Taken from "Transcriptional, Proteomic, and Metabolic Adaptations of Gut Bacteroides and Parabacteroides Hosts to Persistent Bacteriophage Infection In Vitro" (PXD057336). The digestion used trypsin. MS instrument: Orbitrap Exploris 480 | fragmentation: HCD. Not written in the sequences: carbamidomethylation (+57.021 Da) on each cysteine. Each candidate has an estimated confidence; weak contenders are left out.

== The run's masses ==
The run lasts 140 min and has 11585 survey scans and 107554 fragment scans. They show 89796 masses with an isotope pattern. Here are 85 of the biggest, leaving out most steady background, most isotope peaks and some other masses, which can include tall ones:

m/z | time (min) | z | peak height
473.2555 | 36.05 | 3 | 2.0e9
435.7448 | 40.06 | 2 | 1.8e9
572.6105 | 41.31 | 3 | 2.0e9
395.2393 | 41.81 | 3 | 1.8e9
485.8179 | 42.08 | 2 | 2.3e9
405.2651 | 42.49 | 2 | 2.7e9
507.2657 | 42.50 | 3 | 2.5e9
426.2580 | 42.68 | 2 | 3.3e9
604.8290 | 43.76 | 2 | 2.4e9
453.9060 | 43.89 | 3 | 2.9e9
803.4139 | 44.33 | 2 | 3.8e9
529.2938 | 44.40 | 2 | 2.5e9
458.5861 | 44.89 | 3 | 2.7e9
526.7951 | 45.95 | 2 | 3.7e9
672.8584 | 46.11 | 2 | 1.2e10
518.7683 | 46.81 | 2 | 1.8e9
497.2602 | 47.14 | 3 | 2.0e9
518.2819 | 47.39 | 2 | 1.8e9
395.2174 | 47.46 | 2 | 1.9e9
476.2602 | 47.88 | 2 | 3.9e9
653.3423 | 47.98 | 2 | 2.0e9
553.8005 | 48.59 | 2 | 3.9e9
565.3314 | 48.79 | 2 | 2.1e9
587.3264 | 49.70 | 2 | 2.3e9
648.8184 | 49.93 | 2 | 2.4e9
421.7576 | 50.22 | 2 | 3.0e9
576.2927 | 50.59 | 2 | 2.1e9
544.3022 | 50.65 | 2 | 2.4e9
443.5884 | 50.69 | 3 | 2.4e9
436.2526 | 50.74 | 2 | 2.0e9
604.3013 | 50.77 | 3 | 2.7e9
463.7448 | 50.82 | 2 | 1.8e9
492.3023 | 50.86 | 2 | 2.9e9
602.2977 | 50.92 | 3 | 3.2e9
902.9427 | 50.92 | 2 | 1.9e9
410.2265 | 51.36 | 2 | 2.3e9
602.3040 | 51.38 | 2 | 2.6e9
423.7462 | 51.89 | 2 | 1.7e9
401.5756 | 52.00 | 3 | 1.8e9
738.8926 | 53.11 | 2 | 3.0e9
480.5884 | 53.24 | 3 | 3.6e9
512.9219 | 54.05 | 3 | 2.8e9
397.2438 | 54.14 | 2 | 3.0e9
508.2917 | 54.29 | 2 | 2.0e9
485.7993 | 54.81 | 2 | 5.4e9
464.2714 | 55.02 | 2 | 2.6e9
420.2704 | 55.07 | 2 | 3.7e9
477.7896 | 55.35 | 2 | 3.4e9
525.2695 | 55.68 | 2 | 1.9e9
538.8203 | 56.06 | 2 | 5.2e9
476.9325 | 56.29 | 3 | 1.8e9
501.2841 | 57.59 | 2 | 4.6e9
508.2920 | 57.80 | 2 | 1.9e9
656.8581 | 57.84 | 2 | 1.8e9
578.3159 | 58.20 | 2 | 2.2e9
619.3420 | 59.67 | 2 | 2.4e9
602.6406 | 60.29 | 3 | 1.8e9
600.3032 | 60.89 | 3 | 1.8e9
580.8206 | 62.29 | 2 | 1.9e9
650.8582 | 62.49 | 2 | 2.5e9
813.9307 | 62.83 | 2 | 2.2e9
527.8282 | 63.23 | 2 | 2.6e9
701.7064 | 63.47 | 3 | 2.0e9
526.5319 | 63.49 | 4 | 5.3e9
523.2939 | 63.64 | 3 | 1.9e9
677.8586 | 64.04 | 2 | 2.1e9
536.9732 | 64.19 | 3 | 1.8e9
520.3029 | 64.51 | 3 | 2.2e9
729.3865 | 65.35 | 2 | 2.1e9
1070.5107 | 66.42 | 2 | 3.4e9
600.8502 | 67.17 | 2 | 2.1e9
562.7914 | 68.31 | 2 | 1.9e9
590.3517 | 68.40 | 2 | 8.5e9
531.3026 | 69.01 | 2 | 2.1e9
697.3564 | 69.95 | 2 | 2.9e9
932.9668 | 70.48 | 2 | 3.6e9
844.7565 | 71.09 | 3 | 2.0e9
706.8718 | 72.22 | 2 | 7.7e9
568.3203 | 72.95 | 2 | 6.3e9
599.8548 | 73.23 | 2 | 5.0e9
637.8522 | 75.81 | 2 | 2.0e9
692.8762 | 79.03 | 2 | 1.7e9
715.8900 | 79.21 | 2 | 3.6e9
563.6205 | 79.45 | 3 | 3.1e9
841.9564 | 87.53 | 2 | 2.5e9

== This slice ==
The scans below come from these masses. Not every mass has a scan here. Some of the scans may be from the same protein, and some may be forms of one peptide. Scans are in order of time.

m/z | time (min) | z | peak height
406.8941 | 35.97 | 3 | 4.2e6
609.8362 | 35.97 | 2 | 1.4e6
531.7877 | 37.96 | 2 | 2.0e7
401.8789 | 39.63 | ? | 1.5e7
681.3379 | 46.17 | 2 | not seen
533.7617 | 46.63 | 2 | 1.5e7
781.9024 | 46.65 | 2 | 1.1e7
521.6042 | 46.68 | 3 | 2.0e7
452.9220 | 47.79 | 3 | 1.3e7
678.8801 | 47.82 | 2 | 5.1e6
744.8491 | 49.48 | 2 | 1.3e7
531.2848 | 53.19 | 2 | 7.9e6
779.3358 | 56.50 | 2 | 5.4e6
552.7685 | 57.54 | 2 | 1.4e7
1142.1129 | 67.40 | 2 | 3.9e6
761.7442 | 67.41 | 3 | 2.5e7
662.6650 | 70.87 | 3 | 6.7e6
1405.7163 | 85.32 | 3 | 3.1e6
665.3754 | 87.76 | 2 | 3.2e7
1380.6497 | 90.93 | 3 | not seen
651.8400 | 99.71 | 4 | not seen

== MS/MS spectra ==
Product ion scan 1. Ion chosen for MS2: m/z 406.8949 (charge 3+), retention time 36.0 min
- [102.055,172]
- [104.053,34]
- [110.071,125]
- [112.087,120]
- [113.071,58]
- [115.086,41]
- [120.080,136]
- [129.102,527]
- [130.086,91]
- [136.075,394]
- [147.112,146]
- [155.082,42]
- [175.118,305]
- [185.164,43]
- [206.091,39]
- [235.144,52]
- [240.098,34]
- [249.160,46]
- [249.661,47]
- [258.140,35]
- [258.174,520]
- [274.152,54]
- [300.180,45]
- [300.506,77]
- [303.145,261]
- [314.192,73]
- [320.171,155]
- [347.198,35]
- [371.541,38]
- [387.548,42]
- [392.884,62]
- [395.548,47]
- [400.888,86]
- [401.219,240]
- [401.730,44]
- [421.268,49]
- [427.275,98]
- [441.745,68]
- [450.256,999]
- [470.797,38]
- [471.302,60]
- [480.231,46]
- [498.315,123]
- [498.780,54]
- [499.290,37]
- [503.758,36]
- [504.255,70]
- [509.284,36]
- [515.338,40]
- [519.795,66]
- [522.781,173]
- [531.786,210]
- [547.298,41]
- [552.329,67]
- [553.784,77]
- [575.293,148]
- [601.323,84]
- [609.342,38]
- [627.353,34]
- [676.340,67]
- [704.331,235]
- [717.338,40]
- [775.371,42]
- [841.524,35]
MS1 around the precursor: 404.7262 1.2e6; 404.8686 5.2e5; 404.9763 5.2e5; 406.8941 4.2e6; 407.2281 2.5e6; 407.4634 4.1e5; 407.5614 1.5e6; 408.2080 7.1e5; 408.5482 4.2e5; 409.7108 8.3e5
Proposed sequence: YRPSAEALRR
Reliability: almost certain
Assignments:
- [102.055,172] (imm E)
- [104.053,34] (?)
- [110.071,125] (?)
- [112.087,120] (imm R-17)
- [113.071,58] (?)
- [115.086,41] (?)
- [120.080,136] (?)
- [129.102,527] (?)
- [130.086,91] (?)
- [136.075,394] (imm Y)
- [147.112,146] (?)
- [155.082,42] (?)
- [175.118,305] (y1)
- [185.164,43] (?)
- [206.091,39] (?)
- [235.144,52] (?)
- [240.098,34] (?)
- [249.160,46] (?)
- [249.661,47] (y4-17(2+))
- [258.140,35] (?)
- [258.174,520] (y4(2+))
- [274.152,54] (?)
- [300.180,45] (?)
- [300.506,77] (y8(3+))
- [303.145,261] (b2-17)
- [314.192,73] (y2-17)
- [320.171,155] (b2)
- [347.198,35] (?)
- [371.541,38] (?)
- [387.548,42] (?)
- [392.884,62] (?)
- [395.548,47] (?)
- [400.888,86] (parent-18(3+))
- [401.219,240] (parent-17(3+))
- [401.730,44] (y7(2+))
- [421.268,49] (?)
- [427.275,98] (y3-17)
- [441.745,68] (y8-17(2+))
- [450.256,999] (y8(2+))
- [470.797,38] (?)
- [471.302,60] (?)
- [480.231,46] (?)
- [498.315,123] (y4-17)
- [498.780,54] (?)
- [499.290,37] (?)
- [503.758,36] (?)
- [504.255,70] (b4)
- [509.284,36] (?)
- [515.338,40] (y4)
- [519.795,66] (y9-17(2+))
- [522.781,173] (b9(2+))
- [531.786,210] (?)
- [547.298,41] (a5)
- [552.329,67] (?)
- [553.784,77] (?)
- [575.293,148] (b5)
- [601.323,84] (?)
- [609.342,38] (?)
- [627.353,34] (y5-17)
- [676.340,67] (a6)
- [704.331,235] (b6)
- [717.338,40] (?)
- [775.371,42] (b7)
- [841.524,35] (?)

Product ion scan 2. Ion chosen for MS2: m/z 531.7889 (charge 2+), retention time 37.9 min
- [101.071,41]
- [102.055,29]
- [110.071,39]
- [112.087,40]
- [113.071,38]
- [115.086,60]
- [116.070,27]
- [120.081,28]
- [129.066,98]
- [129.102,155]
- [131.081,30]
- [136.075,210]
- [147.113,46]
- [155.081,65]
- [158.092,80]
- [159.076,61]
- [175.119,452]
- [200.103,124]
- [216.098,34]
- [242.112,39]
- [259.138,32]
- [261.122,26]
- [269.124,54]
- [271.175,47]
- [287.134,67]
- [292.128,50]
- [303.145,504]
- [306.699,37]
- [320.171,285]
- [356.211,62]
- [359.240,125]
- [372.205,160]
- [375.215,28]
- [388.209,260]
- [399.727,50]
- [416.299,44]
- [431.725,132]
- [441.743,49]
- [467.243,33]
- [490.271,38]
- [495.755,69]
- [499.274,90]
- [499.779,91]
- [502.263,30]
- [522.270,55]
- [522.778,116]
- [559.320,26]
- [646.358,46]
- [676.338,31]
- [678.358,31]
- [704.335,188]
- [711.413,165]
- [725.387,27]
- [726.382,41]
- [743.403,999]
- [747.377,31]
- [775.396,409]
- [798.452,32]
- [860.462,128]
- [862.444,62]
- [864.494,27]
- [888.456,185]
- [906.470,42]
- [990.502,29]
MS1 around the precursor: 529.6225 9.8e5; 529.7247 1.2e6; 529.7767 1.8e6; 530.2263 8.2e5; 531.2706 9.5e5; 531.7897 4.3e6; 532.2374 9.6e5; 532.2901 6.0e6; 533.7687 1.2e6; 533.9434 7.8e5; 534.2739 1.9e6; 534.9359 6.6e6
Against scan 1, the neutral mass is about 156.10 Da lighter. The peaks in common include scan 1's b2, b6 and y1. Moved by the same mass, divided by the ion's charge: scan 1's y4 to 359.240 (y3 here), y8(2+) to 372.205 (y7(2+) here).
Proposed sequence: YRPSAEALR
Reliability: almost certain
Assignments:
- [101.071,41] (?)
- [102.055,29] (imm E)
- [110.071,39] (?)
- [112.087,40] (imm R-17)
- [113.071,38] (?)
- [115.086,60] (?)
- [116.070,27] (?)
- [120.081,28] (?)
- [129.066,98] (?)
- [129.102,155] (?)
- [131.081,30] (internal SA-28)
- [136.075,210] (imm Y)
- [147.113,46] (?)
- [155.081,65] (?)
- [158.092,80] (y1-17)
- [159.076,61] (internal SA)
- [175.119,452] (y1)
- [200.103,124] (?)
- [216.098,34] (?)
- [242.112,39] (?)
- [259.138,32] (?)
- [261.122,26] (?)
- [269.124,54] (?)
- [271.175,47] (y2-17)
- [287.134,67] (?)
- [292.128,50] (?)
- [303.145,504] (b2-17)
- [306.699,37] (?)
- [320.171,285] (b2)
- [356.211,62] (?)
- [359.240,125] (y3)
- [372.205,160] (y7(2+))
- [375.215,28] (?)
- [388.209,260] (?)
- [399.727,50] (?)
- [416.299,44] (?)
- [431.725,132] (?)
- [441.743,49] (y8-17(2+))
- [467.243,33] (?)
- [490.271,38] (?)
- [495.755,69] (?)
- [499.274,90] (?)
- [499.779,91] (?)
- [502.263,30] (?)
- [522.270,55] (?)
- [522.778,116] (parent-18(2+))
- [559.320,26] (y5)
- [646.358,46] (?)
- [676.338,31] (a6)
- [678.358,31] (?)
- [704.335,188] (b6)
- [711.413,165] (?)
- [725.387,27] (y7-18)
- [726.382,41] (y7-17)
- [743.403,999] (y7)
- [747.377,31] (?)
- [775.396,409] (?)
- [798.452,32] (?)
- [860.462,128] (a8)
- [862.444,62] (?)
- [864.494,27] (?)
- [888.456,185] (b8)
- [906.470,42] (?)
- [990.502,29] (?)

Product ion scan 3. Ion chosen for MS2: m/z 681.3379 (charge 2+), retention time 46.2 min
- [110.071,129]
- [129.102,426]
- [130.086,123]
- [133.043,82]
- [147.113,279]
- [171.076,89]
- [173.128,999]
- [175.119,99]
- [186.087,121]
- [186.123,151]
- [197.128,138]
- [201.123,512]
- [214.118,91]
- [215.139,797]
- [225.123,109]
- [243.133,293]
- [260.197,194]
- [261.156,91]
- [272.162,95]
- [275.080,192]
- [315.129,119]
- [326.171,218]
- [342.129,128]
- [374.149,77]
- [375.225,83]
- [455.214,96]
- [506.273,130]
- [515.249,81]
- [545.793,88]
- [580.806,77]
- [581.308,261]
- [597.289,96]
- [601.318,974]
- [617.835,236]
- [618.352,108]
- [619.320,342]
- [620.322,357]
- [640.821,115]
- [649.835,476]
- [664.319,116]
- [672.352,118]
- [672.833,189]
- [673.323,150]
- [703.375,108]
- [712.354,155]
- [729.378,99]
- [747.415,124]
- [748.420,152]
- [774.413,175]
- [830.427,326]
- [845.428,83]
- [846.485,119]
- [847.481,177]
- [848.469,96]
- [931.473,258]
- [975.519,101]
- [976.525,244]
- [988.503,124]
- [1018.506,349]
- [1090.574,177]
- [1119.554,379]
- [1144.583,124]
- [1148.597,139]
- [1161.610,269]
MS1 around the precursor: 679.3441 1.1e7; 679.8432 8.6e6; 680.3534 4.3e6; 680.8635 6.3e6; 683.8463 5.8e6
Proposed sequence: ELTSTTQPEDIK
Reliability: highly likely
Assignments:
- [110.071,129] (?)
- [129.102,426] (y1-18)
- [130.086,123] (y1-17)
- [133.043,82] (?)
- [147.113,279] (y1)
- [171.076,89] (?)
- [173.128,999] (?)
- [175.119,99] (?)
- [186.087,121] (?)
- [186.123,151] (?)
- [197.128,138] (?)
- [201.123,512] (?)
- [214.118,91] (?)
- [215.139,797] (a2)
- [225.123,109] (b2-18)
- [243.133,293] (b2)
- [260.197,194] (y2)
- [261.156,91] (?)
- [272.162,95] (?)
- [275.080,192] (?)
- [315.129,119] (?)
- [326.171,218] (b3-18)
- [342.129,128] (internal PED)
- [374.149,77] (?)
- [375.225,83] (y3)
- [455.214,96] (internal PEDI)
- [506.273,130] (?)
- [515.249,81] (?)
- [545.793,88] (?)
- [580.806,77] (?)
- [581.308,261] (?)
- [597.289,96] (?)
- [601.318,974] (y5)
- [617.835,236] (?)
- [618.352,108] (?)
- [619.320,342] (?)
- [620.322,357] (?)
- [640.821,115] (?)
- [649.835,476] (?)
- [664.319,116] (?)
- [672.352,118] (?)
- [672.833,189] (parent-17(2+))
- [673.323,150] (?)
- [703.375,108] (?)
- [712.354,155] (y6-17)
- [729.378,99] (y6)
- [747.415,124] (?)
- [748.420,152] (?)
- [774.413,175] (?)
- [830.427,326] (y7)
- [845.428,83] (?)
- [846.485,119] (?)
- [847.481,177] (?)
- [848.469,96] (?)
- [931.473,258] (y8)
- [975.519,101] (?)
- [976.525,244] (?)
- [988.503,124] (?)
- [1018.506,349] (y9)
- [1090.574,177] (?)
- [1119.554,379] (y10)
- [1144.583,124] (?)
- [1148.597,139] (?)
- [1161.610,269] (?)
Likely also present: SIANEVKPNFNK/2 at m/z 680.86, with b2 201.123, y2 261.156, b3 272.162, b5 515.249, y5 619.320, y6 747.415, y7 846.485, y8 975.519

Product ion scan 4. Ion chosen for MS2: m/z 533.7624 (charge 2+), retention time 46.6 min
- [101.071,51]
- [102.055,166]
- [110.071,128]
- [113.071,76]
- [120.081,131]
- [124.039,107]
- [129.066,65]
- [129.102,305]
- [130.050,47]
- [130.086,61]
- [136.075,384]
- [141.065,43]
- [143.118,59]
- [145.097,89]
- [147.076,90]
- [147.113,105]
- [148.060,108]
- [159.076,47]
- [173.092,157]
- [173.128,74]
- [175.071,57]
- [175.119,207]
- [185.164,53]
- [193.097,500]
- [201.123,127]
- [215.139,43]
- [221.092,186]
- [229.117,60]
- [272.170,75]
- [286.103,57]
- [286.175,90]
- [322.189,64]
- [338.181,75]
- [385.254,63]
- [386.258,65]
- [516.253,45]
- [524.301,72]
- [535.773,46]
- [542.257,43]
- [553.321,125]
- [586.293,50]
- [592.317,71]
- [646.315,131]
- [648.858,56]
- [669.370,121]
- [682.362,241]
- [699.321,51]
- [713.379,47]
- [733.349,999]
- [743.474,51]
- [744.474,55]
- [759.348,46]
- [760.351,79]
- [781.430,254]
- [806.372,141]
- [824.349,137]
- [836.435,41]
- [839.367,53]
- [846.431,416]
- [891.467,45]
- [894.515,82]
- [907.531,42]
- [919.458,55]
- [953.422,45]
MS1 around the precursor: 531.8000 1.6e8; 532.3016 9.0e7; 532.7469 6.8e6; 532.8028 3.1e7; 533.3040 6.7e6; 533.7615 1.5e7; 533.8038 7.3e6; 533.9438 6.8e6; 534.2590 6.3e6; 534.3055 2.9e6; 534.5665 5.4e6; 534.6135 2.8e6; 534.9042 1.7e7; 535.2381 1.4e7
Proposed sequence: GYISNRDLE
Reliability: almost certain
Assignments:
- [101.071,51] (?)
- [102.055,166] (imm E)
- [110.071,128] (?)
- [113.071,76] (?)
- [120.081,131] (?)
- [124.039,107] (?)
- [129.066,65] (?)
- [129.102,305] (?)
- [130.050,47] (y1-18)
- [130.086,61] (?)
- [136.075,384] (imm Y)
- [141.065,43] (?)
- [143.118,59] (?)
- [145.097,89] (?)
- [147.076,90] (?)
- [147.113,105] (?)
- [148.060,108] (y1)
- [159.076,47] (?)
- [173.092,157] (?)
- [173.128,74] (?)
- [175.071,57] (?)
- [175.119,207] (?)
- [185.164,53] (?)
- [193.097,500] (a2)
- [201.123,127] (?)
- [215.139,43] (?)
- [221.092,186] (b2)
- [229.117,60] (?)
- [272.170,75] (?)
- [286.103,57] (?)
- [286.175,90] (?)
- [322.189,64] (?)
- [338.181,75] (?)
- [385.254,63] (?)
- [386.258,65] (?)
- [516.253,45] (?)
- [524.301,72] (?)
- [535.773,46] (?)
- [542.257,43] (?)
- [553.321,125] (?)
- [586.293,50] (?)
- [592.317,71] (?)
- [646.315,131] (y5)
- [648.858,56] (?)
- [669.370,121] (?)
- [682.362,241] (?)
- [699.321,51] (?)
- [713.379,47] (?)
- [733.349,999] (y6)
- [743.474,51] (?)
- [744.474,55] (?)
- [759.348,46] (?)
- [760.351,79] (?)
- [781.430,254] (?)
- [806.372,141] (b7)
- [824.349,137] (?)
- [836.435,41] (?)
- [839.367,53] (?)
- [846.431,416] (y7)
- [891.467,45] (a8)
- [894.515,82] (?)
- [907.531,42] (?)
- [919.458,55] (b8)
- [953.422,45] (?)
Likely also present: TAIVEGLAHR/2 at m/z 533.80, with b2 173.092, y1 175.119, b3 286.175, y5 553.321, y6 682.362, y7 781.430, y8 894.515

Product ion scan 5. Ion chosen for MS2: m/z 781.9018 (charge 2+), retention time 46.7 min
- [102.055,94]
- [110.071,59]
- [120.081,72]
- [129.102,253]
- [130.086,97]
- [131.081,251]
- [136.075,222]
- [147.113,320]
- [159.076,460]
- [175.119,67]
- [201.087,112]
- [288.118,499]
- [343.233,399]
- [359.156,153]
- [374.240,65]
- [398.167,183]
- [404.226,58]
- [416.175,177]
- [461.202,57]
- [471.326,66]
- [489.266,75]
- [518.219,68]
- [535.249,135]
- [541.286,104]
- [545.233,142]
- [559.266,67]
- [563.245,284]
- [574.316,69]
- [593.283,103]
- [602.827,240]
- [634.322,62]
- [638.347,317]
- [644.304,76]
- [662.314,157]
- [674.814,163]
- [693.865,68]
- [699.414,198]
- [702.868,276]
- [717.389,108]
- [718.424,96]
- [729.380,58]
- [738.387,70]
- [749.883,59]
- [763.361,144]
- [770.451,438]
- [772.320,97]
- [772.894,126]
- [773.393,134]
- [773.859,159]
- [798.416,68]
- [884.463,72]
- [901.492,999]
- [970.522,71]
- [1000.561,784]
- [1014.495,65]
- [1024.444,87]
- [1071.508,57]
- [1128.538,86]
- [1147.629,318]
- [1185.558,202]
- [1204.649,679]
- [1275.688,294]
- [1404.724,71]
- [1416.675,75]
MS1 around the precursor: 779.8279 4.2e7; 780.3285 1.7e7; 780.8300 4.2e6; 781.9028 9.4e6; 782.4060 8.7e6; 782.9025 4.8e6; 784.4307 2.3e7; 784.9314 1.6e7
Proposed sequence: SAEAGFVMANNKPVK
Reliability: almost certain
Assignments:
- [102.055,94] (imm E)
- [110.071,59] (?)
- [120.081,72] (imm F)
- [129.102,253] (y1-18)
- [130.086,97] (y1-17)
- [131.081,251] (a2)
- [136.075,222] (?)
- [147.113,320] (y1)
- [159.076,460] (b2)
- [175.119,67] (?)
- [201.087,112] (internal AE)
- [288.118,499] (b3)
- [343.233,399] (y3)
- [359.156,153] (b4)
- [374.240,65] (?)
- [398.167,183] (b5-18)
- [404.226,58] (?)
- [416.175,177] (b5)
- [461.202,57] (?)
- [471.326,66] (y4)
- [489.266,75] (?)
- [518.219,68] (?)
- [535.249,135] (a6)
- [541.286,104] (?)
- [545.233,142] (b6-18)
- [559.266,67] (?)
- [563.245,284] (b6)
- [574.316,69] (y10(2+))
- [593.283,103] (?)
- [602.827,240] (y11(2+))
- [634.322,62] (a7)
- [638.347,317] (y12(2+))
- [644.304,76] (b7-18)
- [662.314,157] (b7)
- [674.814,163] (?)
- [693.865,68] (y13-18(2+))
- [699.414,198] (y6)
- [702.868,276] (y13(2+))
- [717.389,108] (?)
- [718.424,96] (?)
- [729.380,58] (y14-18(2+))
- [738.387,70] (y14(2+))
- [749.883,59] (?)
- [763.361,144] (?)
- [770.451,438] (y7)
- [772.320,97] (?)
- [772.894,126] (parent-18(2+))
- [773.393,134] (parent-17(2+))
- [773.859,159] (?)
- [798.416,68] (?)
- [884.463,72] (y8-17)
- [901.492,999] (y8)
- [970.522,71] (?)
- [1000.561,784] (y9)
- [1014.495,65] (?)
- [1024.444,87] (?)
- [1071.508,57] (?)
- [1128.538,86] (?)
- [1147.629,318] (y10)
- [1185.558,202] (?)
- [1204.649,679] (y11)
- [1275.688,294] (y12)
- [1404.724,71] (y13)
- [1416.675,75] (?)

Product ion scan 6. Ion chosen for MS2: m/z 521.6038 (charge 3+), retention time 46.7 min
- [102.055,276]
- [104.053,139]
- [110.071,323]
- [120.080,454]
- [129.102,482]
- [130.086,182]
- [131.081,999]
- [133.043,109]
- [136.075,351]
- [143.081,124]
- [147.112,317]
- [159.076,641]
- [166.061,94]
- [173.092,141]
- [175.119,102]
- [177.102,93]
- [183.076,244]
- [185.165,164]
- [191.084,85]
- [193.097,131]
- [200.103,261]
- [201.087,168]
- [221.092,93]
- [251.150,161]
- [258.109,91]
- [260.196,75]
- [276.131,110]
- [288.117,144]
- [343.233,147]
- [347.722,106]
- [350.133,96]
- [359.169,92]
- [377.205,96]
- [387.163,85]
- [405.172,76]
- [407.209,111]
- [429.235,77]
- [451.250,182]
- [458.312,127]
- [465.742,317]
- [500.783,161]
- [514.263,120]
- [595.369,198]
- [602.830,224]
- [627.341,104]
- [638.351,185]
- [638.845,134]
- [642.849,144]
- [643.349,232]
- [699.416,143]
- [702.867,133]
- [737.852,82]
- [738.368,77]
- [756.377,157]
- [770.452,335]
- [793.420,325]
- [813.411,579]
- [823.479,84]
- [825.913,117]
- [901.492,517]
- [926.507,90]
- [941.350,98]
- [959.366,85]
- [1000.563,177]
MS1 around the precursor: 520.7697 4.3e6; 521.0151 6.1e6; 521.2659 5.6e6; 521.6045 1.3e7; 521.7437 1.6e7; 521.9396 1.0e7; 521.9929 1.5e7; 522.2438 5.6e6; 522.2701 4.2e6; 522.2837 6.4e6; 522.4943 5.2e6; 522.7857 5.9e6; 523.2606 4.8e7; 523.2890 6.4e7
The same neutral mass as scan 5, at another charge and at about the same time. The peaks in common include that scan's y3, y6, y7, y8, y9, y11(2+), y12(2+) and y13(2+).
Proposed sequence: SAEAGFVMANNKPVK
Reliability: almost certain
Assignments:
- [102.055,276] (imm E)
- [104.053,139] (imm M)
- [110.071,323] (?)
- [120.080,454] (imm F)
- [129.102,482] (y1-18)
- [130.086,182] (y1-17)
- [131.081,999] (a2)
- [133.043,109] (?)
- [136.075,351] (?)
- [143.081,124] (?)
- [147.112,317] (y1)
- [159.076,641] (b2)
- [166.061,94] (?)
- [173.092,141] (internal AE-28)
- [175.119,102] (?)
- [177.102,93] (?)
- [183.076,244] (internal AE-18)
- [185.165,164] (?)
- [191.084,85] (?)
- [193.097,131] (?)
- [200.103,261] (?)
- [201.087,168] (internal AE)
- [221.092,93] (?)
- [251.150,161] (?)
- [258.109,91] (internal EAG)
- [260.196,75] (?)
- [276.131,110] (?)
- [288.117,144] (b3)
- [343.233,147] (y3)
- [347.722,106] (?)
- [350.133,96] (?)
- [359.169,92] (?)
- [377.205,96] (?)
- [387.163,85] (?)
- [405.172,76] (?)
- [407.209,111] (?)
- [429.235,77] (?)
- [451.250,182] (y8(2+))
- [458.312,127] (?)
- [465.742,317] (?)
- [500.783,161] (y9(2+))
- [514.263,120] (?)
- [595.369,198] (?)
- [602.830,224] (y11(2+))
- [627.341,104] (?)
- [638.351,185] (y12(2+))
- [638.845,134] (?)
- [642.849,144] (?)
- [643.349,232] (?)
- [699.416,143] (y6)
- [702.867,133] (y13(2+))
- [737.852,82] (?)
- [738.368,77] (?)
- [756.377,157] (?)
- [770.452,335] (y7)
- [793.420,325] (?)
- [813.411,579] (?)
- [823.479,84] (?)
- [825.913,117] (?)
- [901.492,517] (y8)
- [926.507,90] (?)
- [941.350,98] (?)
- [959.366,85] (?)
- [1000.563,177] (y9)
Likely also present: AQEGSHPFCGSIGELHTEK/4 at m/z 521.74, with b2 200.103, y3 377.205, y4 514.263, y5 627.341, y7 813.411

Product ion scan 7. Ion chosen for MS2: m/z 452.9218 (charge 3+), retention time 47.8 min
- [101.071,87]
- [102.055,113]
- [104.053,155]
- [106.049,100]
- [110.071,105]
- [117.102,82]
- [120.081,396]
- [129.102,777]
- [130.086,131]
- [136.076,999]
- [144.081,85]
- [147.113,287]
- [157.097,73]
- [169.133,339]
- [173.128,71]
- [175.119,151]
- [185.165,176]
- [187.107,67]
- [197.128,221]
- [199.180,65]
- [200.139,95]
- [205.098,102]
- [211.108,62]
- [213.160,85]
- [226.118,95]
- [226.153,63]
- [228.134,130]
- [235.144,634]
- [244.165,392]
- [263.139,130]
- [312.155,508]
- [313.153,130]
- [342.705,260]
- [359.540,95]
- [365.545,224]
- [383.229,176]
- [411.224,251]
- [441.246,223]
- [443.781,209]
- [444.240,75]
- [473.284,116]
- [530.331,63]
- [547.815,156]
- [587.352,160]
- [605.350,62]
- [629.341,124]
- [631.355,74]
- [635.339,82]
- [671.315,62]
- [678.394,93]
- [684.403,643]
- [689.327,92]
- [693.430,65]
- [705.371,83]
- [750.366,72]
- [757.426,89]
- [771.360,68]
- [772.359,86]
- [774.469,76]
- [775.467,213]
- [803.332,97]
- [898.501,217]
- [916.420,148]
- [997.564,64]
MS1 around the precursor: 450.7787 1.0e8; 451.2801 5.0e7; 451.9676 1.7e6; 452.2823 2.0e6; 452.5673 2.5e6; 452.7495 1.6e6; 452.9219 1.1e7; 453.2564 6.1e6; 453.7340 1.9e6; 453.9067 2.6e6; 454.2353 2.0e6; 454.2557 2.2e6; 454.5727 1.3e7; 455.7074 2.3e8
Proposed sequence: VYPVDVPGSAKPK
Reliability: almost certain
Assignments:
- [101.071,87] (?)
- [102.055,113] (?)
- [104.053,155] (?)
- [106.049,100] (?)
- [110.071,105] (?)
- [117.102,82] (?)
- [120.081,396] (?)
- [129.102,777] (y1-18)
- [130.086,131] (y1-17)
- [136.076,999] (imm Y)
- [144.081,85] (?)
- [147.113,287] (y1)
- [157.097,73] (?)
- [169.133,339] (internal PV-28)
- [173.128,71] (?)
- [175.119,151] (?)
- [185.165,176] (?)
- [187.107,67] (?)
- [197.128,221] (internal PV)
- [199.180,65] (?)
- [200.139,95] (internal AK)
- [205.098,102] (?)
- [211.108,62] (?)
- [213.160,85] (?)
- [226.118,95] (?)
- [226.153,63] (y2-18)
- [228.134,130] (?)
- [235.144,634] (a2)
- [244.165,392] (y2)
- [263.139,130] (b2)
- [312.155,508] (internal PVD)
- [313.153,130] (internal PGSA)
- [342.705,260] (y7(2+))
- [359.540,95] (?)
- [365.545,224] (y11(3+))
- [383.229,176] (y8-18(2+))
- [411.224,251] (internal PVDV)
- [441.246,223] (b4-18)
- [443.781,209] (?)
- [444.240,75] (?)
- [473.284,116] (?)
- [530.331,63] (y5)
- [547.815,156] (y11(2+))
- [587.352,160] (y6)
- [605.350,62] (?)
- [629.341,124] (y12(2+))
- [631.355,74] (?)
- [635.339,82] (?)
- [671.315,62] (?)
- [678.394,93] (?)
- [684.403,643] (y7)
- [689.327,92] (?)
- [693.430,65] (?)
- [705.371,83] (?)
- [750.366,72] (?)
- [757.426,89] (?)
- [771.360,68] (?)
- [772.359,86] (?)
- [774.469,76] (?)
- [775.467,213] (?)
- [803.332,97] (?)
- [898.501,217] (y9)
- [916.420,148] (?)
- [997.564,64] (y10)

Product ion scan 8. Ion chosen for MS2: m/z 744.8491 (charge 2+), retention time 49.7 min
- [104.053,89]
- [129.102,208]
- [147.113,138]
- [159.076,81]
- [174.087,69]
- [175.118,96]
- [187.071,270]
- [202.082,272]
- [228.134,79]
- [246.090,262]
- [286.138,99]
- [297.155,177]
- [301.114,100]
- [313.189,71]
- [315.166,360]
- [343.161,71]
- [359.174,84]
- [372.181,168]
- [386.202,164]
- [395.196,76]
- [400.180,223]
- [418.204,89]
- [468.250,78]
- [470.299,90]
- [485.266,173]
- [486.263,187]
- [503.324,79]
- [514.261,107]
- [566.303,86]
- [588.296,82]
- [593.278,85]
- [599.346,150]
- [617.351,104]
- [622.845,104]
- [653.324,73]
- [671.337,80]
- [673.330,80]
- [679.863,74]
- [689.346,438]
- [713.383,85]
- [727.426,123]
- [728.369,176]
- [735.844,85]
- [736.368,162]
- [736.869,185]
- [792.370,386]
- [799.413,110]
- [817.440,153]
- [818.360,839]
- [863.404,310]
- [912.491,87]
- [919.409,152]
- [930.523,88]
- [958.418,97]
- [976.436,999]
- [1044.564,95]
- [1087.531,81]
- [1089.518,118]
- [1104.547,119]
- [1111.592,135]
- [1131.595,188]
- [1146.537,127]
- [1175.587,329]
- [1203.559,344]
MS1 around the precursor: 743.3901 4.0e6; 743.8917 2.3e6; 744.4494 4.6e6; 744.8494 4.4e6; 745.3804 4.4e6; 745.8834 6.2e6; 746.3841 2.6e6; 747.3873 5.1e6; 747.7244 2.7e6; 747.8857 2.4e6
Proposed sequence: DAVGGIGTPTSDNER
Reliability: almost certain
Assignments:
- [104.053,89] (?)
- [129.102,208] (?)
- [147.113,138] (?)
- [159.076,81] (a2)
- [174.087,69] (?)
- [175.118,96] (y1)
- [187.071,270] (b2)
- [202.082,272] (?)
- [228.134,79] (internal AVG)
- [246.090,262] (?)
- [286.138,99] (b3)
- [297.155,177] (?)
- [301.114,100] (?)
- [313.189,71] (?)
- [315.166,360] (a4)
- [343.161,71] (b4)
- [359.174,84] (?)
- [372.181,168] (?)
- [386.202,164] (?)
- [395.196,76] (?)
- [400.180,223] (b5)
- [418.204,89] (y3)
- [468.250,78] (?)
- [470.299,90] (?)
- [485.266,173] (?)
- [486.263,187] (?)
- [503.324,79] (?)
- [514.261,107] (?)
- [566.303,86] (?)
- [588.296,82] (?)
- [593.278,85] (y12-18(2+))
- [599.346,150] (?)
- [617.351,104] (?)
- [622.845,104] (?)
- [653.324,73] (b8-18)
- [671.337,80] (b8)
- [673.330,80] (?)
- [679.863,74] (?)
- [689.346,438] (?)
- [713.383,85] (?)
- [727.426,123] (?)
- [728.369,176] (?)
- [735.844,85] (parent-18(2+))
- [736.368,162] (?)
- [736.869,185] (?)
- [792.370,386] (?)
- [799.413,110] (?)
- [817.440,153] (?)
- [818.360,839] (y7)
- [863.404,310] (?)
- [912.491,87] (?)
- [919.409,152] (y8)
- [930.523,88] (?)
- [958.418,97] (y9-18)
- [976.436,999] (y9)
- [1044.564,95] (?)
- [1087.531,81] (?)
- [1089.518,118] (y10)
- [1104.547,119] (?)
- [1111.592,135] (?)
- [1131.595,188] (?)
- [1146.537,127] (y11)
- [1175.587,329] (?)
- [1203.559,344] (y12)

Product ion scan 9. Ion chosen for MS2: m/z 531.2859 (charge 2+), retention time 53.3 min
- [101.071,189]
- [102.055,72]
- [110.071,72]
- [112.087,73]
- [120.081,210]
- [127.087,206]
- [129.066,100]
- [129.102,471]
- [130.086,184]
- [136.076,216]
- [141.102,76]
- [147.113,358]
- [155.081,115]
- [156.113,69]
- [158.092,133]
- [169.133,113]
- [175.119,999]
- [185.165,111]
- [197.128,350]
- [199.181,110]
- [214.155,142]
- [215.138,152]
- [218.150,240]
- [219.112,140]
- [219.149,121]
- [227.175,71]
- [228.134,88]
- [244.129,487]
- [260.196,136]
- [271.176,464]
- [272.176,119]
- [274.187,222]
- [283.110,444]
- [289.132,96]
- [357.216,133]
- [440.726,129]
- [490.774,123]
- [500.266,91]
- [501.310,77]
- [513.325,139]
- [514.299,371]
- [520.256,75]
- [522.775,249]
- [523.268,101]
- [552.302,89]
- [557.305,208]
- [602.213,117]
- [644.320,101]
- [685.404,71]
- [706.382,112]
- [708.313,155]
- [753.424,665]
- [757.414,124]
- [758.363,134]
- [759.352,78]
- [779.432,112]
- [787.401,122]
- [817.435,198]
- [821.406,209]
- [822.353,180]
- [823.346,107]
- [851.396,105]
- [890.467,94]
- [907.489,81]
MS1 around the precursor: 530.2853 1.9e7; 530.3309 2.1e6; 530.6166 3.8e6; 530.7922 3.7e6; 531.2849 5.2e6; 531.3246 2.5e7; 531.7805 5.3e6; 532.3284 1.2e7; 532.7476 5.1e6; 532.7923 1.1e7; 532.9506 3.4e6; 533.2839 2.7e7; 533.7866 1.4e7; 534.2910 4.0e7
Proposed sequence: GPQNLYELK
Reliability: almost certain
Assignments:
- [101.071,189] (imm Q)
- [102.055,72] (imm E)
- [110.071,72] (?)
- [112.087,73] (?)
- [120.081,210] (?)
- [127.087,206] (a2)
- [129.066,100] (?)
- [129.102,471] (y1-18)
- [130.086,184] (y1-17)
- [136.076,216] (imm Y)
- [141.102,76] (?)
- [147.113,358] (y1)
- [155.081,115] (b2)
- [156.113,69] (?)
- [158.092,133] (?)
- [169.133,113] (?)
- [175.119,999] (?)
- [185.165,111] (?)
- [197.128,350] (?)
- [199.181,110] (?)
- [214.155,142] (?)
- [215.138,152] (?)
- [218.150,240] (?)
- [219.112,140] (?)
- [219.149,121] (?)
- [227.175,71] (?)
- [228.134,88] (?)
- [244.129,487] (?)
- [260.196,136] (y2)
- [271.176,464] (?)
- [272.176,119] (?)
- [274.187,222] (?)
- [283.110,444] (?)
- [289.132,96] (?)
- [357.216,133] (?)
- [440.726,129] (?)
- [490.774,123] (?)
- [500.266,91] (?)
- [501.310,77] (?)
- [513.325,139] (?)
- [514.299,371] (?)
- [520.256,75] (?)
- [522.775,249] (parent-17(2+))
- [523.268,101] (?)
- [552.302,89] (y4)
- [557.305,208] (?)
- [602.213,117] (?)
- [644.320,101] (?)
- [685.404,71] (?)
- [706.382,112] (?)
- [708.313,155] (?)
- [753.424,665] (?)
- [757.414,124] (?)
- [758.363,134] (?)
- [759.352,78] (?)
- [779.432,112] (y6)
- [787.401,122] (?)
- [817.435,198] (?)
- [821.406,209] (?)
- [822.353,180] (?)
- [823.346,107] (?)
- [851.396,105] (?)
- [890.467,94] (y7-17)
- [907.489,81] (y7)

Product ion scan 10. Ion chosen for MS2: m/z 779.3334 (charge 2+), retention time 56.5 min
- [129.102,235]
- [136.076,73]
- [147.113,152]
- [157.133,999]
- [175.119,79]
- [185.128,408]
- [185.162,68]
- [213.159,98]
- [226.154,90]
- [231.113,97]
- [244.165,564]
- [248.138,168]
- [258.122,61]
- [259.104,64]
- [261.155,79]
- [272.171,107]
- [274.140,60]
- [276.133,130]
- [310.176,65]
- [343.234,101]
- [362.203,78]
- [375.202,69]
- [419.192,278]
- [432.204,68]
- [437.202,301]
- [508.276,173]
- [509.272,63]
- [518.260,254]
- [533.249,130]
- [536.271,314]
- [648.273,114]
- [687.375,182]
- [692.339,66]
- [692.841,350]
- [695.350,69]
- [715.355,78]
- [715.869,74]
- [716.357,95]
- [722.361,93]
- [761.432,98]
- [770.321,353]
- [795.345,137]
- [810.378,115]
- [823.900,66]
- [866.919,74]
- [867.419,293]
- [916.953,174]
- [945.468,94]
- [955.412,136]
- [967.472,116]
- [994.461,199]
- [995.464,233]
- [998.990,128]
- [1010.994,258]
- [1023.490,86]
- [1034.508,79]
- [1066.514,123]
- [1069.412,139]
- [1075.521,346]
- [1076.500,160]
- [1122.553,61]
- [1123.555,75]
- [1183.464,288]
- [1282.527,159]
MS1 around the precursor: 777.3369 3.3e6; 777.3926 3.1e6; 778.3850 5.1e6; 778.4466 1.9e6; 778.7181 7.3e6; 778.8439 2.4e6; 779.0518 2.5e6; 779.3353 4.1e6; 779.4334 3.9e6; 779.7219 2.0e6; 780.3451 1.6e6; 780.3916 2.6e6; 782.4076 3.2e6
Proposed sequence: QFVNNCFDTCPR
Reliability: almost certain
Assignments:
- [129.102,235] (?)
- [136.076,73] (?)
- [147.113,152] (?)
- [157.133,999] (?)
- [175.119,79] (y1)
- [185.128,408] (?)
- [185.162,68] (?)
- [213.159,98] (?)
- [226.154,90] (?)
- [231.113,97] (?)
- [244.165,564] (?)
- [248.138,168] (a2)
- [258.122,61] (b2-18)
- [259.104,64] (b2-17)
- [261.155,79] (?)
- [272.171,107] (y2)
- [274.140,60] (?)
- [276.133,130] (b2)
- [310.176,65] (?)
- [343.234,101] (?)
- [362.203,78] (?)
- [375.202,69] (b3)
- [419.192,278] (?)
- [432.204,68] (y3)
- [437.202,301] (?)
- [508.276,173] (?)
- [509.272,63] (?)
- [518.260,254] (?)
- [533.249,130] (y4)
- [536.271,314] (?)
- [648.273,114] (y5)
- [687.375,182] (?)
- [692.339,66] (?)
- [692.841,350] (?)
- [695.350,69] (?)
- [715.355,78] (?)
- [715.869,74] (?)
- [716.357,95] (?)
- [722.361,93] (?)
- [761.432,98] (?)
- [770.321,353] (parent-18(2+))
- [795.345,137] (y6)
- [810.378,115] (?)
- [823.900,66] (?)
- [866.919,74] (?)
- [867.419,293] (?)
- [916.953,174] (?)
- [945.468,94] (?)
- [955.412,136] (?)
- [967.472,116] (?)
- [994.461,199] (?)
- [995.464,233] (?)
- [998.990,128] (?)
- [1010.994,258] (?)
- [1023.490,86] (?)
- [1034.508,79] (?)
- [1066.514,123] (?)
- [1069.412,139] (y8)
- [1075.521,346] (?)
- [1076.500,160] (?)
- [1122.553,61] (?)
- [1123.555,75] (?)
- [1183.464,288] (y9)
- [1282.527,159] (y10)

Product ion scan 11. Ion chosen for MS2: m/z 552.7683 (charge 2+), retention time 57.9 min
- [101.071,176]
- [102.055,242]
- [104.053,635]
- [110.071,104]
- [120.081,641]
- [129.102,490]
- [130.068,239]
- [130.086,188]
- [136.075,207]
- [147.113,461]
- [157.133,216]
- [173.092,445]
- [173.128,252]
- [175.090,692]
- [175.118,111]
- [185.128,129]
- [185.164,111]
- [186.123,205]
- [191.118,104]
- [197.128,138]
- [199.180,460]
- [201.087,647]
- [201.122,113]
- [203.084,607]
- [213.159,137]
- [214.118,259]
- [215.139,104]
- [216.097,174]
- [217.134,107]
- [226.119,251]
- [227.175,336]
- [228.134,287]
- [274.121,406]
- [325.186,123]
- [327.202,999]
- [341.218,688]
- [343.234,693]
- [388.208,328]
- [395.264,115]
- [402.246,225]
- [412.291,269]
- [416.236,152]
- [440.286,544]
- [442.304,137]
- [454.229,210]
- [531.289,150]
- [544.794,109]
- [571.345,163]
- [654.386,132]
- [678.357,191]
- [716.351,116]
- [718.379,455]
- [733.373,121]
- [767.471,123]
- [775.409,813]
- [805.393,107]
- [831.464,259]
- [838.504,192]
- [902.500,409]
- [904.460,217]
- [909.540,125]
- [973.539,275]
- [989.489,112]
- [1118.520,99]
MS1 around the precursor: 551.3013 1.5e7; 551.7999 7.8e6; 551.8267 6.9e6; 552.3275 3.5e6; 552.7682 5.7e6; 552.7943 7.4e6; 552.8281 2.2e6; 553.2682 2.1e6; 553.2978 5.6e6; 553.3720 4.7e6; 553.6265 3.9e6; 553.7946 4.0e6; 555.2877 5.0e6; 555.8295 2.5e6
Proposed sequence: AEEPFEGIGR
Reliability: almost certain
Assignments:
- [101.071,176] (?)
- [102.055,242] (imm E)
- [104.053,635] (?)
- [110.071,104] (?)
- [120.081,641] (imm F)
- [129.102,490] (?)
- [130.068,239] (?)
- [130.086,188] (?)
- [136.075,207] (?)
- [147.113,461] (?)
- [157.133,216] (?)
- [173.092,445] (a2)
- [173.128,252] (?)
- [175.090,692] (?)
- [175.118,111] (y1)
- [185.128,129] (?)
- [185.164,111] (?)
- [186.123,205] (?)
- [191.118,104] (?)
- [197.128,138] (?)
- [199.180,460] (?)
- [201.087,647] (b2)
- [201.122,113] (?)
- [203.084,607] (?)
- [213.159,137] (?)
- [214.118,259] (?)
- [215.139,104] (?)
- [216.097,174] (?)
- [217.134,107] (?)
- [226.119,251] (?)
- [227.175,336] (?)
- [228.134,287] (internal GIG)
- [274.121,406] (?)
- [325.186,123] (?)
- [327.202,999] (?)
- [341.218,688] (?)
- [343.234,693] (?)
- [388.208,328] (y7(2+))
- [395.264,115] (?)
- [402.246,225] (y4)
- [412.291,269] (?)
- [416.236,152] (?)
- [440.286,544] (?)
- [442.304,137] (?)
- [454.229,210] (?)
- [531.289,150] (y5)
- [544.794,109] (?)
- [571.345,163] (?)
- [654.386,132] (?)
- [678.357,191] (y6)
- [716.351,116] (?)
- [718.379,455] (?)
- [733.373,121] (?)
- [767.471,123] (?)
- [775.409,813] (y7)
- [805.393,107] (?)
- [831.464,259] (?)
- [838.504,192] (?)
- [902.500,409] (?)
- [904.460,217] (?)
- [909.540,125] (?)
- [973.539,275] (?)
- [989.489,112] (?)
- [1118.520,99] (?)
Likely also present: MAALM(+15.99)EVPVK/2 at m/z 552.79, with y1 147.113, b2 203.084, b3 274.121, y3 343.234, y4 442.304, y5 571.345, y6 718.379, y7 831.464, y8 902.500, y9 973.539

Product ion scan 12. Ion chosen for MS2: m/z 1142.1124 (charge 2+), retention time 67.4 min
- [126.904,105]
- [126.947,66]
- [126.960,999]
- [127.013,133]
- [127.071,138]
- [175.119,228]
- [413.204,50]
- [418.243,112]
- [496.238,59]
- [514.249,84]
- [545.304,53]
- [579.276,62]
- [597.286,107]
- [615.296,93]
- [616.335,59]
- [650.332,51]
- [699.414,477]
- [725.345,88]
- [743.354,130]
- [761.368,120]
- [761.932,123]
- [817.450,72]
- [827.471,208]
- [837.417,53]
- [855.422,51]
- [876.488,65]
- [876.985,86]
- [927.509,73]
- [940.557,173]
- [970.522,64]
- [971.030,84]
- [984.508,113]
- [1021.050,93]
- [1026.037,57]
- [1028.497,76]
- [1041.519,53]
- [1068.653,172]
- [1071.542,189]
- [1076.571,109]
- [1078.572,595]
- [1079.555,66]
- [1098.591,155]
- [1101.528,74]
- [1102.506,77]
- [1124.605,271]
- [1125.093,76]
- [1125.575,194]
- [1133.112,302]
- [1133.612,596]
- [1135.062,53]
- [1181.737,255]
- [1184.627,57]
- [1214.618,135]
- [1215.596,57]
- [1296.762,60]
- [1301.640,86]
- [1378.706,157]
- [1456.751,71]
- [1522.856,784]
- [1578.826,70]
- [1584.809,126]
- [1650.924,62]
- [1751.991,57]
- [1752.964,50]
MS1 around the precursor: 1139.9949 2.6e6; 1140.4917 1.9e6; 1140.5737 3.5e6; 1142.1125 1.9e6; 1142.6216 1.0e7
Against scan 3, the neutral mass is about 921.55 Da heavier. Moved by the same mass: scan 3's y1 to 1068.653 (y10 here), y2 to 1181.737 (y11 here), y3 to 1296.762 (y12 here), y5 to 1522.856 (y14 here), y6 to 1650.924 (y15 here).
Proposed sequence: ELTSTTQPEDIKLQPAIAATR
Reliability: almost certain
Assignments:
- [126.904,105] (?)
- [126.947,66] (?)
- [126.960,999] (?)
- [127.013,133] (?)
- [127.071,138] (?)
- [175.119,228] (y1)
- [413.204,50] (b4-18)
- [418.243,112] (y4)
- [496.238,59] (?)
- [514.249,84] (b5-18)
- [545.304,53] (?)
- [579.276,62] (?)
- [597.286,107] (?)
- [615.296,93] (b6-18)
- [616.335,59] (?)
- [650.332,51] (?)
- [699.414,477] (y7)
- [725.345,88] (?)
- [743.354,130] (b7-18)
- [761.368,120] (b7)
- [761.932,123] (y14(2+))
- [817.450,72] (y15-17(2+))
- [827.471,208] (y8)
- [837.417,53] (?)
- [855.422,51] (?)
- [876.488,65] (y16(2+))
- [876.985,86] (y16(2+) M+1)
- [927.509,73] (?)
- [940.557,173] (y9)
- [970.522,64] (y18(2+))
- [971.030,84] (y18(2+) M+1)
- [984.508,113] (?)
- [1021.050,93] (y19(2+))
- [1026.037,57] (?)
- [1028.497,76] (?)
- [1041.519,53] (?)
- [1068.653,172] (y10)
- [1071.542,189] (?)
- [1076.571,109] (?)
- [1078.572,595] (?)
- [1079.555,66] (?)
- [1098.591,155] (?)
- [1101.528,74] (?)
- [1102.506,77] (?)
- [1124.605,271] (?)
- [1125.093,76] (?)
- [1125.575,194] (?)
- [1133.112,302] (parent-18(2+))
- [1133.612,596] (parent-18(2+) M+1)
- [1135.062,53] (?)
- [1181.737,255] (y11)
- [1184.627,57] (?)
- [1214.618,135] (?)
- [1215.596,57] (?)
- [1296.762,60] (y12)
- [1301.640,86] (?)
- [1378.706,157] (?)
- [1456.751,71] (b13)
- [1522.856,784] (y14)
- [1578.826,70] (?)
- [1584.809,126] (b14)
- [1650.924,62] (y15)
- [1751.991,57] (?)
- [1752.964,50] (?)

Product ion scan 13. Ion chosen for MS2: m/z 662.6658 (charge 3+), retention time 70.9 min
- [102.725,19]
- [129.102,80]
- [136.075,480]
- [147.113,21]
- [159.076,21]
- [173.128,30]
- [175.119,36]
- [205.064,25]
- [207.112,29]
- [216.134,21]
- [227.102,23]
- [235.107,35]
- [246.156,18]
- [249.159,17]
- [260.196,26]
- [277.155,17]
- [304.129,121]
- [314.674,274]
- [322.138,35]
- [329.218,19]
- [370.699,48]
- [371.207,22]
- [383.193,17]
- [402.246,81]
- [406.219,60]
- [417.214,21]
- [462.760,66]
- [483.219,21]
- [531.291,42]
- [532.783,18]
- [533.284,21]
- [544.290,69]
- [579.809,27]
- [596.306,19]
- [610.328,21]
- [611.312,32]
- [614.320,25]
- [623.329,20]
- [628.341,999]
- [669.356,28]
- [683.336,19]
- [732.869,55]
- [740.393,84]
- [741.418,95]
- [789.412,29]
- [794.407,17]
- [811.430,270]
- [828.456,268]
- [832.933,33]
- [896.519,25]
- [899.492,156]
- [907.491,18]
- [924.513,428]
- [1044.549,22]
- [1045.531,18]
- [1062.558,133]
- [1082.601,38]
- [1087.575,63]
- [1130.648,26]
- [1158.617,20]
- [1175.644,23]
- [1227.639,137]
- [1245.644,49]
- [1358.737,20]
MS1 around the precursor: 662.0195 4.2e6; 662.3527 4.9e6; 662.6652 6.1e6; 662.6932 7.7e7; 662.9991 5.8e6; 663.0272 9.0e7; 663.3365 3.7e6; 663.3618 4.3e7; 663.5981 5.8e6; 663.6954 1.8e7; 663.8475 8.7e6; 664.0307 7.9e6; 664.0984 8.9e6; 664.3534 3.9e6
Proposed sequence: TGYSIGGFDADKIQGTDLK
Reliability: highly likely
Assignments:
- [102.725,19] (?)
- [129.102,80] (y1-18)
- [136.075,480] (imm Y)
- [147.113,21] (y1)
- [159.076,21] (b2)
- [173.128,30] (?)
- [175.119,36] (?)
- [205.064,25] (?)
- [207.112,29] (?)
- [216.134,21] (?)
- [227.102,23] (?)
- [235.107,35] (?)
- [246.156,18] (?)
- [249.159,17] (?)
- [260.196,26] (y2)
- [277.155,17] (?)
- [304.129,121] (b3-18)
- [314.674,274] (?)
- [322.138,35] (b3)
- [329.218,19] (?)
- [370.699,48] (?)
- [371.207,22] (?)
- [383.193,17] (?)
- [402.246,81] (?)
- [406.219,60] (?)
- [417.214,21] (?)
- [462.760,66] (?)
- [483.219,21] (?)
- [531.291,42] (?)
- [532.783,18] (?)
- [533.284,21] (?)
- [544.290,69] (?)
- [579.809,27] (?)
- [596.306,19] (?)
- [610.328,21] (?)
- [611.312,32] (?)
- [614.320,25] (?)
- [623.329,20] (?)
- [628.341,999] (?)
- [669.356,28] (?)
- [683.336,19] (?)
- [732.869,55] (y14(2+))
- [740.393,84] (?)
- [741.418,95] (?)
- [789.412,29] (y15(2+))
- [794.407,17] (?)
- [811.430,270] (?)
- [828.456,268] (?)
- [832.933,33] (y16(2+))
- [896.519,25] (?)
- [899.492,156] (?)
- [907.491,18] (?)
- [924.513,428] (?)
- [1044.549,22] (?)
- [1045.531,18] (?)
- [1062.558,133] (?)
- [1082.601,38] (?)
- [1087.575,63] (?)
- [1130.648,26] (?)
- [1158.617,20] (?)
- [1175.644,23] (?)
- [1227.639,137] (?)
- [1245.644,49] (?)
- [1358.737,20] (?)
Likely also present: KLSPENAAIYASLPEGVAR/3 at m/z 662.69, with y1 175.119, y2 246.156, b3 329.218, y4 402.246, y5 531.291, y6 628.341, b6 669.356, b7 740.393, b8 811.430, y8 828.456, y9 899.492, b9 924.513, y10 1062.558, b10 1087.575, b11 1158.617, y11 1175.644, b12 1245.644, b13 1358.737

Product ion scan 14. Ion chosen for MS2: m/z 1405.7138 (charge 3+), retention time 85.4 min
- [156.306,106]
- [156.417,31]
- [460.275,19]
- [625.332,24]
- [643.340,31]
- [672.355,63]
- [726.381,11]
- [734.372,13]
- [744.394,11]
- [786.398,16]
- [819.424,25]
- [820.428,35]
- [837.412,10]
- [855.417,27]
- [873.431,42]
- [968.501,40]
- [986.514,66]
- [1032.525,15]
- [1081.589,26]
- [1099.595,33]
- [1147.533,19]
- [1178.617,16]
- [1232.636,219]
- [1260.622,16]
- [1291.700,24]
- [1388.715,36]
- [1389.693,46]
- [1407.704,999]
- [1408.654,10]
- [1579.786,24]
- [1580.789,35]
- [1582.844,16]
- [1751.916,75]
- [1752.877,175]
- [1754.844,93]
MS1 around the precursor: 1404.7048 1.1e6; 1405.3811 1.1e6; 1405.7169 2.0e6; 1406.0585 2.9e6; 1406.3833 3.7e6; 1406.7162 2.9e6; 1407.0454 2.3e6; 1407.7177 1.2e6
Proposed sequence: none found

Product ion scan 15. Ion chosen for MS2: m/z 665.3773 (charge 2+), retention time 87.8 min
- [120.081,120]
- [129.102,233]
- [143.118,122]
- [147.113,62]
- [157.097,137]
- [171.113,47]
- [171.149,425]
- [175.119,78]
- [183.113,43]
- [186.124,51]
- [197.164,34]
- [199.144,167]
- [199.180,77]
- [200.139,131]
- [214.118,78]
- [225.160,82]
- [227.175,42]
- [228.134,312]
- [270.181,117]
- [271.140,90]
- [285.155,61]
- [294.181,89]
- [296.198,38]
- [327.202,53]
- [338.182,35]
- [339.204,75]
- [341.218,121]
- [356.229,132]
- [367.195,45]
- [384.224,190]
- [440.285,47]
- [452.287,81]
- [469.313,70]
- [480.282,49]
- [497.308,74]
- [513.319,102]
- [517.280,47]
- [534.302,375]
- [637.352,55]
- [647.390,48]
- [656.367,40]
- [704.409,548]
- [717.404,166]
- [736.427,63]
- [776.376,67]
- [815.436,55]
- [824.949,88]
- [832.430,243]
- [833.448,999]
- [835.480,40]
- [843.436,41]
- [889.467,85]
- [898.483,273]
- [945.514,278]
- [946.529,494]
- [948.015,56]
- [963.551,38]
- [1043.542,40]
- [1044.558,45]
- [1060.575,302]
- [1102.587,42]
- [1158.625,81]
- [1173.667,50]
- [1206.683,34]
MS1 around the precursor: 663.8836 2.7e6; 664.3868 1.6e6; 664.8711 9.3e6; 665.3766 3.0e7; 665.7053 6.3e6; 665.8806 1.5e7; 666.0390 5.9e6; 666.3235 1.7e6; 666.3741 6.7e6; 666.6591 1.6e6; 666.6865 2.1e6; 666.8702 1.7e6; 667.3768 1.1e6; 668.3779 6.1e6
Proposed sequence: GVLNIEGLPVYR
Reliability: almost certain
Assignments:
- [120.081,120] (?)
- [129.102,233] (a2)
- [143.118,122] (?)
- [147.113,62] (?)
- [157.097,137] (b2)
- [171.113,47] (?)
- [171.149,425] (?)
- [175.119,78] (y1)
- [183.113,43] (?)
- [186.124,51] (?)
- [197.164,34] (?)
- [199.144,167] (?)
- [199.180,77] (?)
- [200.139,131] (?)
- [214.118,78] (?)
- [225.160,82] (?)
- [227.175,42] (?)
- [228.134,312] (?)
- [270.181,117] (b3)
- [271.140,90] (?)
- [285.155,61] (?)
- [294.181,89] (?)
- [296.198,38] (?)
- [327.202,53] (internal VLN)
- [338.182,35] (y2)
- [339.204,75] (?)
- [341.218,121] (internal LNI)
- [356.229,132] (a4)
- [367.195,45] (b4-17)
- [384.224,190] (b4)
- [440.285,47] (internal VLNI)
- [452.287,81] (?)
- [469.313,70] (a5)
- [480.282,49] (b5-17)
- [497.308,74] (b5)
- [513.319,102] (?)
- [517.280,47] (y4-17)
- [534.302,375] (y4)
- [637.352,55] (?)
- [647.390,48] (y5)
- [656.367,40] (parent-18(2+))
- [704.409,548] (y6)
- [717.404,166] (?)
- [736.427,63] (?)
- [776.376,67] (?)
- [815.436,55] (y7-18)
- [824.949,88] (?)
- [832.430,243] (?)
- [833.448,999] (y7)
- [835.480,40] (?)
- [843.436,41] (?)
- [889.467,85] (?)
- [898.483,273] (?)
- [945.514,278] (?)
- [946.529,494] (y8)
- [948.015,56] (?)
- [963.551,38] (?)
- [1043.542,40] (y9-17)
- [1044.558,45] (?)
- [1060.575,302] (y9)
- [1102.587,42] (?)
- [1158.625,81] (?)
- [1173.667,50] (y10)
- [1206.683,34] (?)
Likely also present: GIGGVIDGFPAGIR/2 at m/z 664.87, with b2 171.113, b3 228.134, b4 285.155, y7 717.404, y8 832.430, y9 945.514, y12 1158.625

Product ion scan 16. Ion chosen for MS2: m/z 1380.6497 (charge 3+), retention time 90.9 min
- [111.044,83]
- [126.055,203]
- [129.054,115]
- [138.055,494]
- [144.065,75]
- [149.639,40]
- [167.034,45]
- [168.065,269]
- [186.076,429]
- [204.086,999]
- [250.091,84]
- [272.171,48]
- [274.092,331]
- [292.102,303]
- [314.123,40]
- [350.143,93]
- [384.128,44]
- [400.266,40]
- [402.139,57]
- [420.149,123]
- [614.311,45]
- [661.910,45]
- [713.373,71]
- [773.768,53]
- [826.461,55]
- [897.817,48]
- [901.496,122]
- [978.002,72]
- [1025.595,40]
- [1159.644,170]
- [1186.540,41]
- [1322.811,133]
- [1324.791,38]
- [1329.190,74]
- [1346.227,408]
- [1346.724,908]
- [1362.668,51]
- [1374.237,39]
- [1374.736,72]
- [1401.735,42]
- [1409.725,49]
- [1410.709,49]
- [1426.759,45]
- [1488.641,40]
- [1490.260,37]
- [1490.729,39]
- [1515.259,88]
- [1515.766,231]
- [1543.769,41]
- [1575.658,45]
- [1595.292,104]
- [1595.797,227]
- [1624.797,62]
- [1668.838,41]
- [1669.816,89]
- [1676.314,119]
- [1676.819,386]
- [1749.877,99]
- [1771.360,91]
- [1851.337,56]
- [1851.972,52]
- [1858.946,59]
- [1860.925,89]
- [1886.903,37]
Proposed sequence: no confident match

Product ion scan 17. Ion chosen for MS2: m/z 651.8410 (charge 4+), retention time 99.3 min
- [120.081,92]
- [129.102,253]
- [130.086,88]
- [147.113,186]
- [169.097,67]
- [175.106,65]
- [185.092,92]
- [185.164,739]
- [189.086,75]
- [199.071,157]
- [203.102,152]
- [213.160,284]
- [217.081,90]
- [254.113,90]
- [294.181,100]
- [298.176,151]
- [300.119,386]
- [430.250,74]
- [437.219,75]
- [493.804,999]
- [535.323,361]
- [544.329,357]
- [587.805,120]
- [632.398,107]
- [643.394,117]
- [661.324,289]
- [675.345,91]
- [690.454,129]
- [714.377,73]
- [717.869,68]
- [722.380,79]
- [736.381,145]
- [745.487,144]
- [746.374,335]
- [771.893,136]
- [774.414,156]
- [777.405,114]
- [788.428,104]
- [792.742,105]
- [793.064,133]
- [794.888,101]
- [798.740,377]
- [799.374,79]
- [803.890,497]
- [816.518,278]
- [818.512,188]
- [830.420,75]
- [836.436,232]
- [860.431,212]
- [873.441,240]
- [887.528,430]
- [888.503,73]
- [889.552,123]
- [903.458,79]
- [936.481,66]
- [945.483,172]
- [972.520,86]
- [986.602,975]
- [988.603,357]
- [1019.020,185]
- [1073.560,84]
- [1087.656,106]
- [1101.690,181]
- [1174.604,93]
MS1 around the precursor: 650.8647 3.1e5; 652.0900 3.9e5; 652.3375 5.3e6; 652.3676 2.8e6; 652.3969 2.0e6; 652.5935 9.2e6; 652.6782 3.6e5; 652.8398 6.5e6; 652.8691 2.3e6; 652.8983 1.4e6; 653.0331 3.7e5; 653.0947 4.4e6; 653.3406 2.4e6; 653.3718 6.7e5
Proposed sequence: no reliable match
Several fragments fit a peptide of similar m/z: DTTPAQIIAVFK/2 at m/z 652.37, with y1 147.113, b2 217.081, y2 294.181, y6 690.454, y7 818.512, y8 889.552, y9 986.602, y10 1087.656

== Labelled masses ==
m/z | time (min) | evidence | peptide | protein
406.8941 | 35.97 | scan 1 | YRPSAEALRR | B3/4 domain protein (A0A6N2V7U5)
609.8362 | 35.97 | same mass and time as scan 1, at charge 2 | YRPSAEALRR | B3/4 domain protein (A0A6N2V7U5)
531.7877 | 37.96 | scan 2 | YRPSAEALR | B3/4 domain protein (A0A6N2V7U5)
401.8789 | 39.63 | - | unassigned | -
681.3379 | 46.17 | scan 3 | ELTSTTQPEDIK | B3/4 domain protein (A0A6N2V7U5)
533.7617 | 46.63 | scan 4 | GYISNRDLE | Pseudouridine synthase (A0A6N2X5P9)
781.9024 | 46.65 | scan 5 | SAEAGFVMANNKPVK | Pseudouridine synthase (A0A6N2X5P9)
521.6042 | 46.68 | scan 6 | SAEAGFVMANNKPVK | Pseudouridine synthase (A0A6N2X5P9)
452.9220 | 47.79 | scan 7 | VYPVDVPGSAKPK | Glycosyl hydrolase family 2, sugar binding domain protein (A0A139LLG7)
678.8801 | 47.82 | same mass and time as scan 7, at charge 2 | VYPVDVPGSAKPK | Glycosyl hydrolase family 2, sugar binding domain protein (A0A139LLG7)
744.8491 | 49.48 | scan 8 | DAVGGIGTPTSDNER | B3/4 domain protein (A0A6N2V7U5)
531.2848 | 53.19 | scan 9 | GPQNLYELK | Glycosyl hydrolase family 2, sugar binding domain protein (A0A139LLG7)
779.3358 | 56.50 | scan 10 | QFVNNCFDTCPR | Pseudouridine synthase (A0A6N2X5P9)
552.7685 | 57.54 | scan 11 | AEEPFEGIGR | B3/4 domain protein (A0A6N2V7U5)
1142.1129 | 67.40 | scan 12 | ELTSTTQPEDIKLQPAIAATR | B3/4 domain protein (A0A6N2V7U5)
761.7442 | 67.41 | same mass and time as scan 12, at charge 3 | ELTSTTQPEDIKLQPAIAATR | B3/4 domain protein (A0A6N2V7U5)
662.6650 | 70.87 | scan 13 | TGYSIGGFDADKIQGTDLK | B3/4 domain protein (A0A6N2V7U5)
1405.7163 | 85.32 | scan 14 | unassigned | -
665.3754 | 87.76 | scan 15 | GVLNIEGLPVYR | B3/4 domain protein (A0A6N2V7U5)
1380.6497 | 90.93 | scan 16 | unassigned | -
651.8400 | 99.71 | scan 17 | unassigned | -

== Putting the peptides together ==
- Scans 1, 2, 3, 8, 11, 12, 13 and 15: 8 peptides of B3/4 domain protein (BILFYP9_00104, A0A6N2V7U5, Bacteroides intestinalis). These scans cover residues 45-65, 78-87, 112-130 and 136-172 of its 221 residues.
- Scans 4, 5, 6 and 10: 3 peptides of Pseudouridine synthase (rluD_2, A0A6N2X5P9, Bacteroides intestinalis). These scans cover residues 63-77, 300-311 and 349-357 of its 357 residues.
- Scans 7 and 9: 2 peptides of Glycosyl hydrolase family 2, sugar binding domain protein (HMPREF2531_01679, A0A139LLG7, Bacteroides intestinalis). These scans cover residues 192-204 and 349-357 of its 906 residues.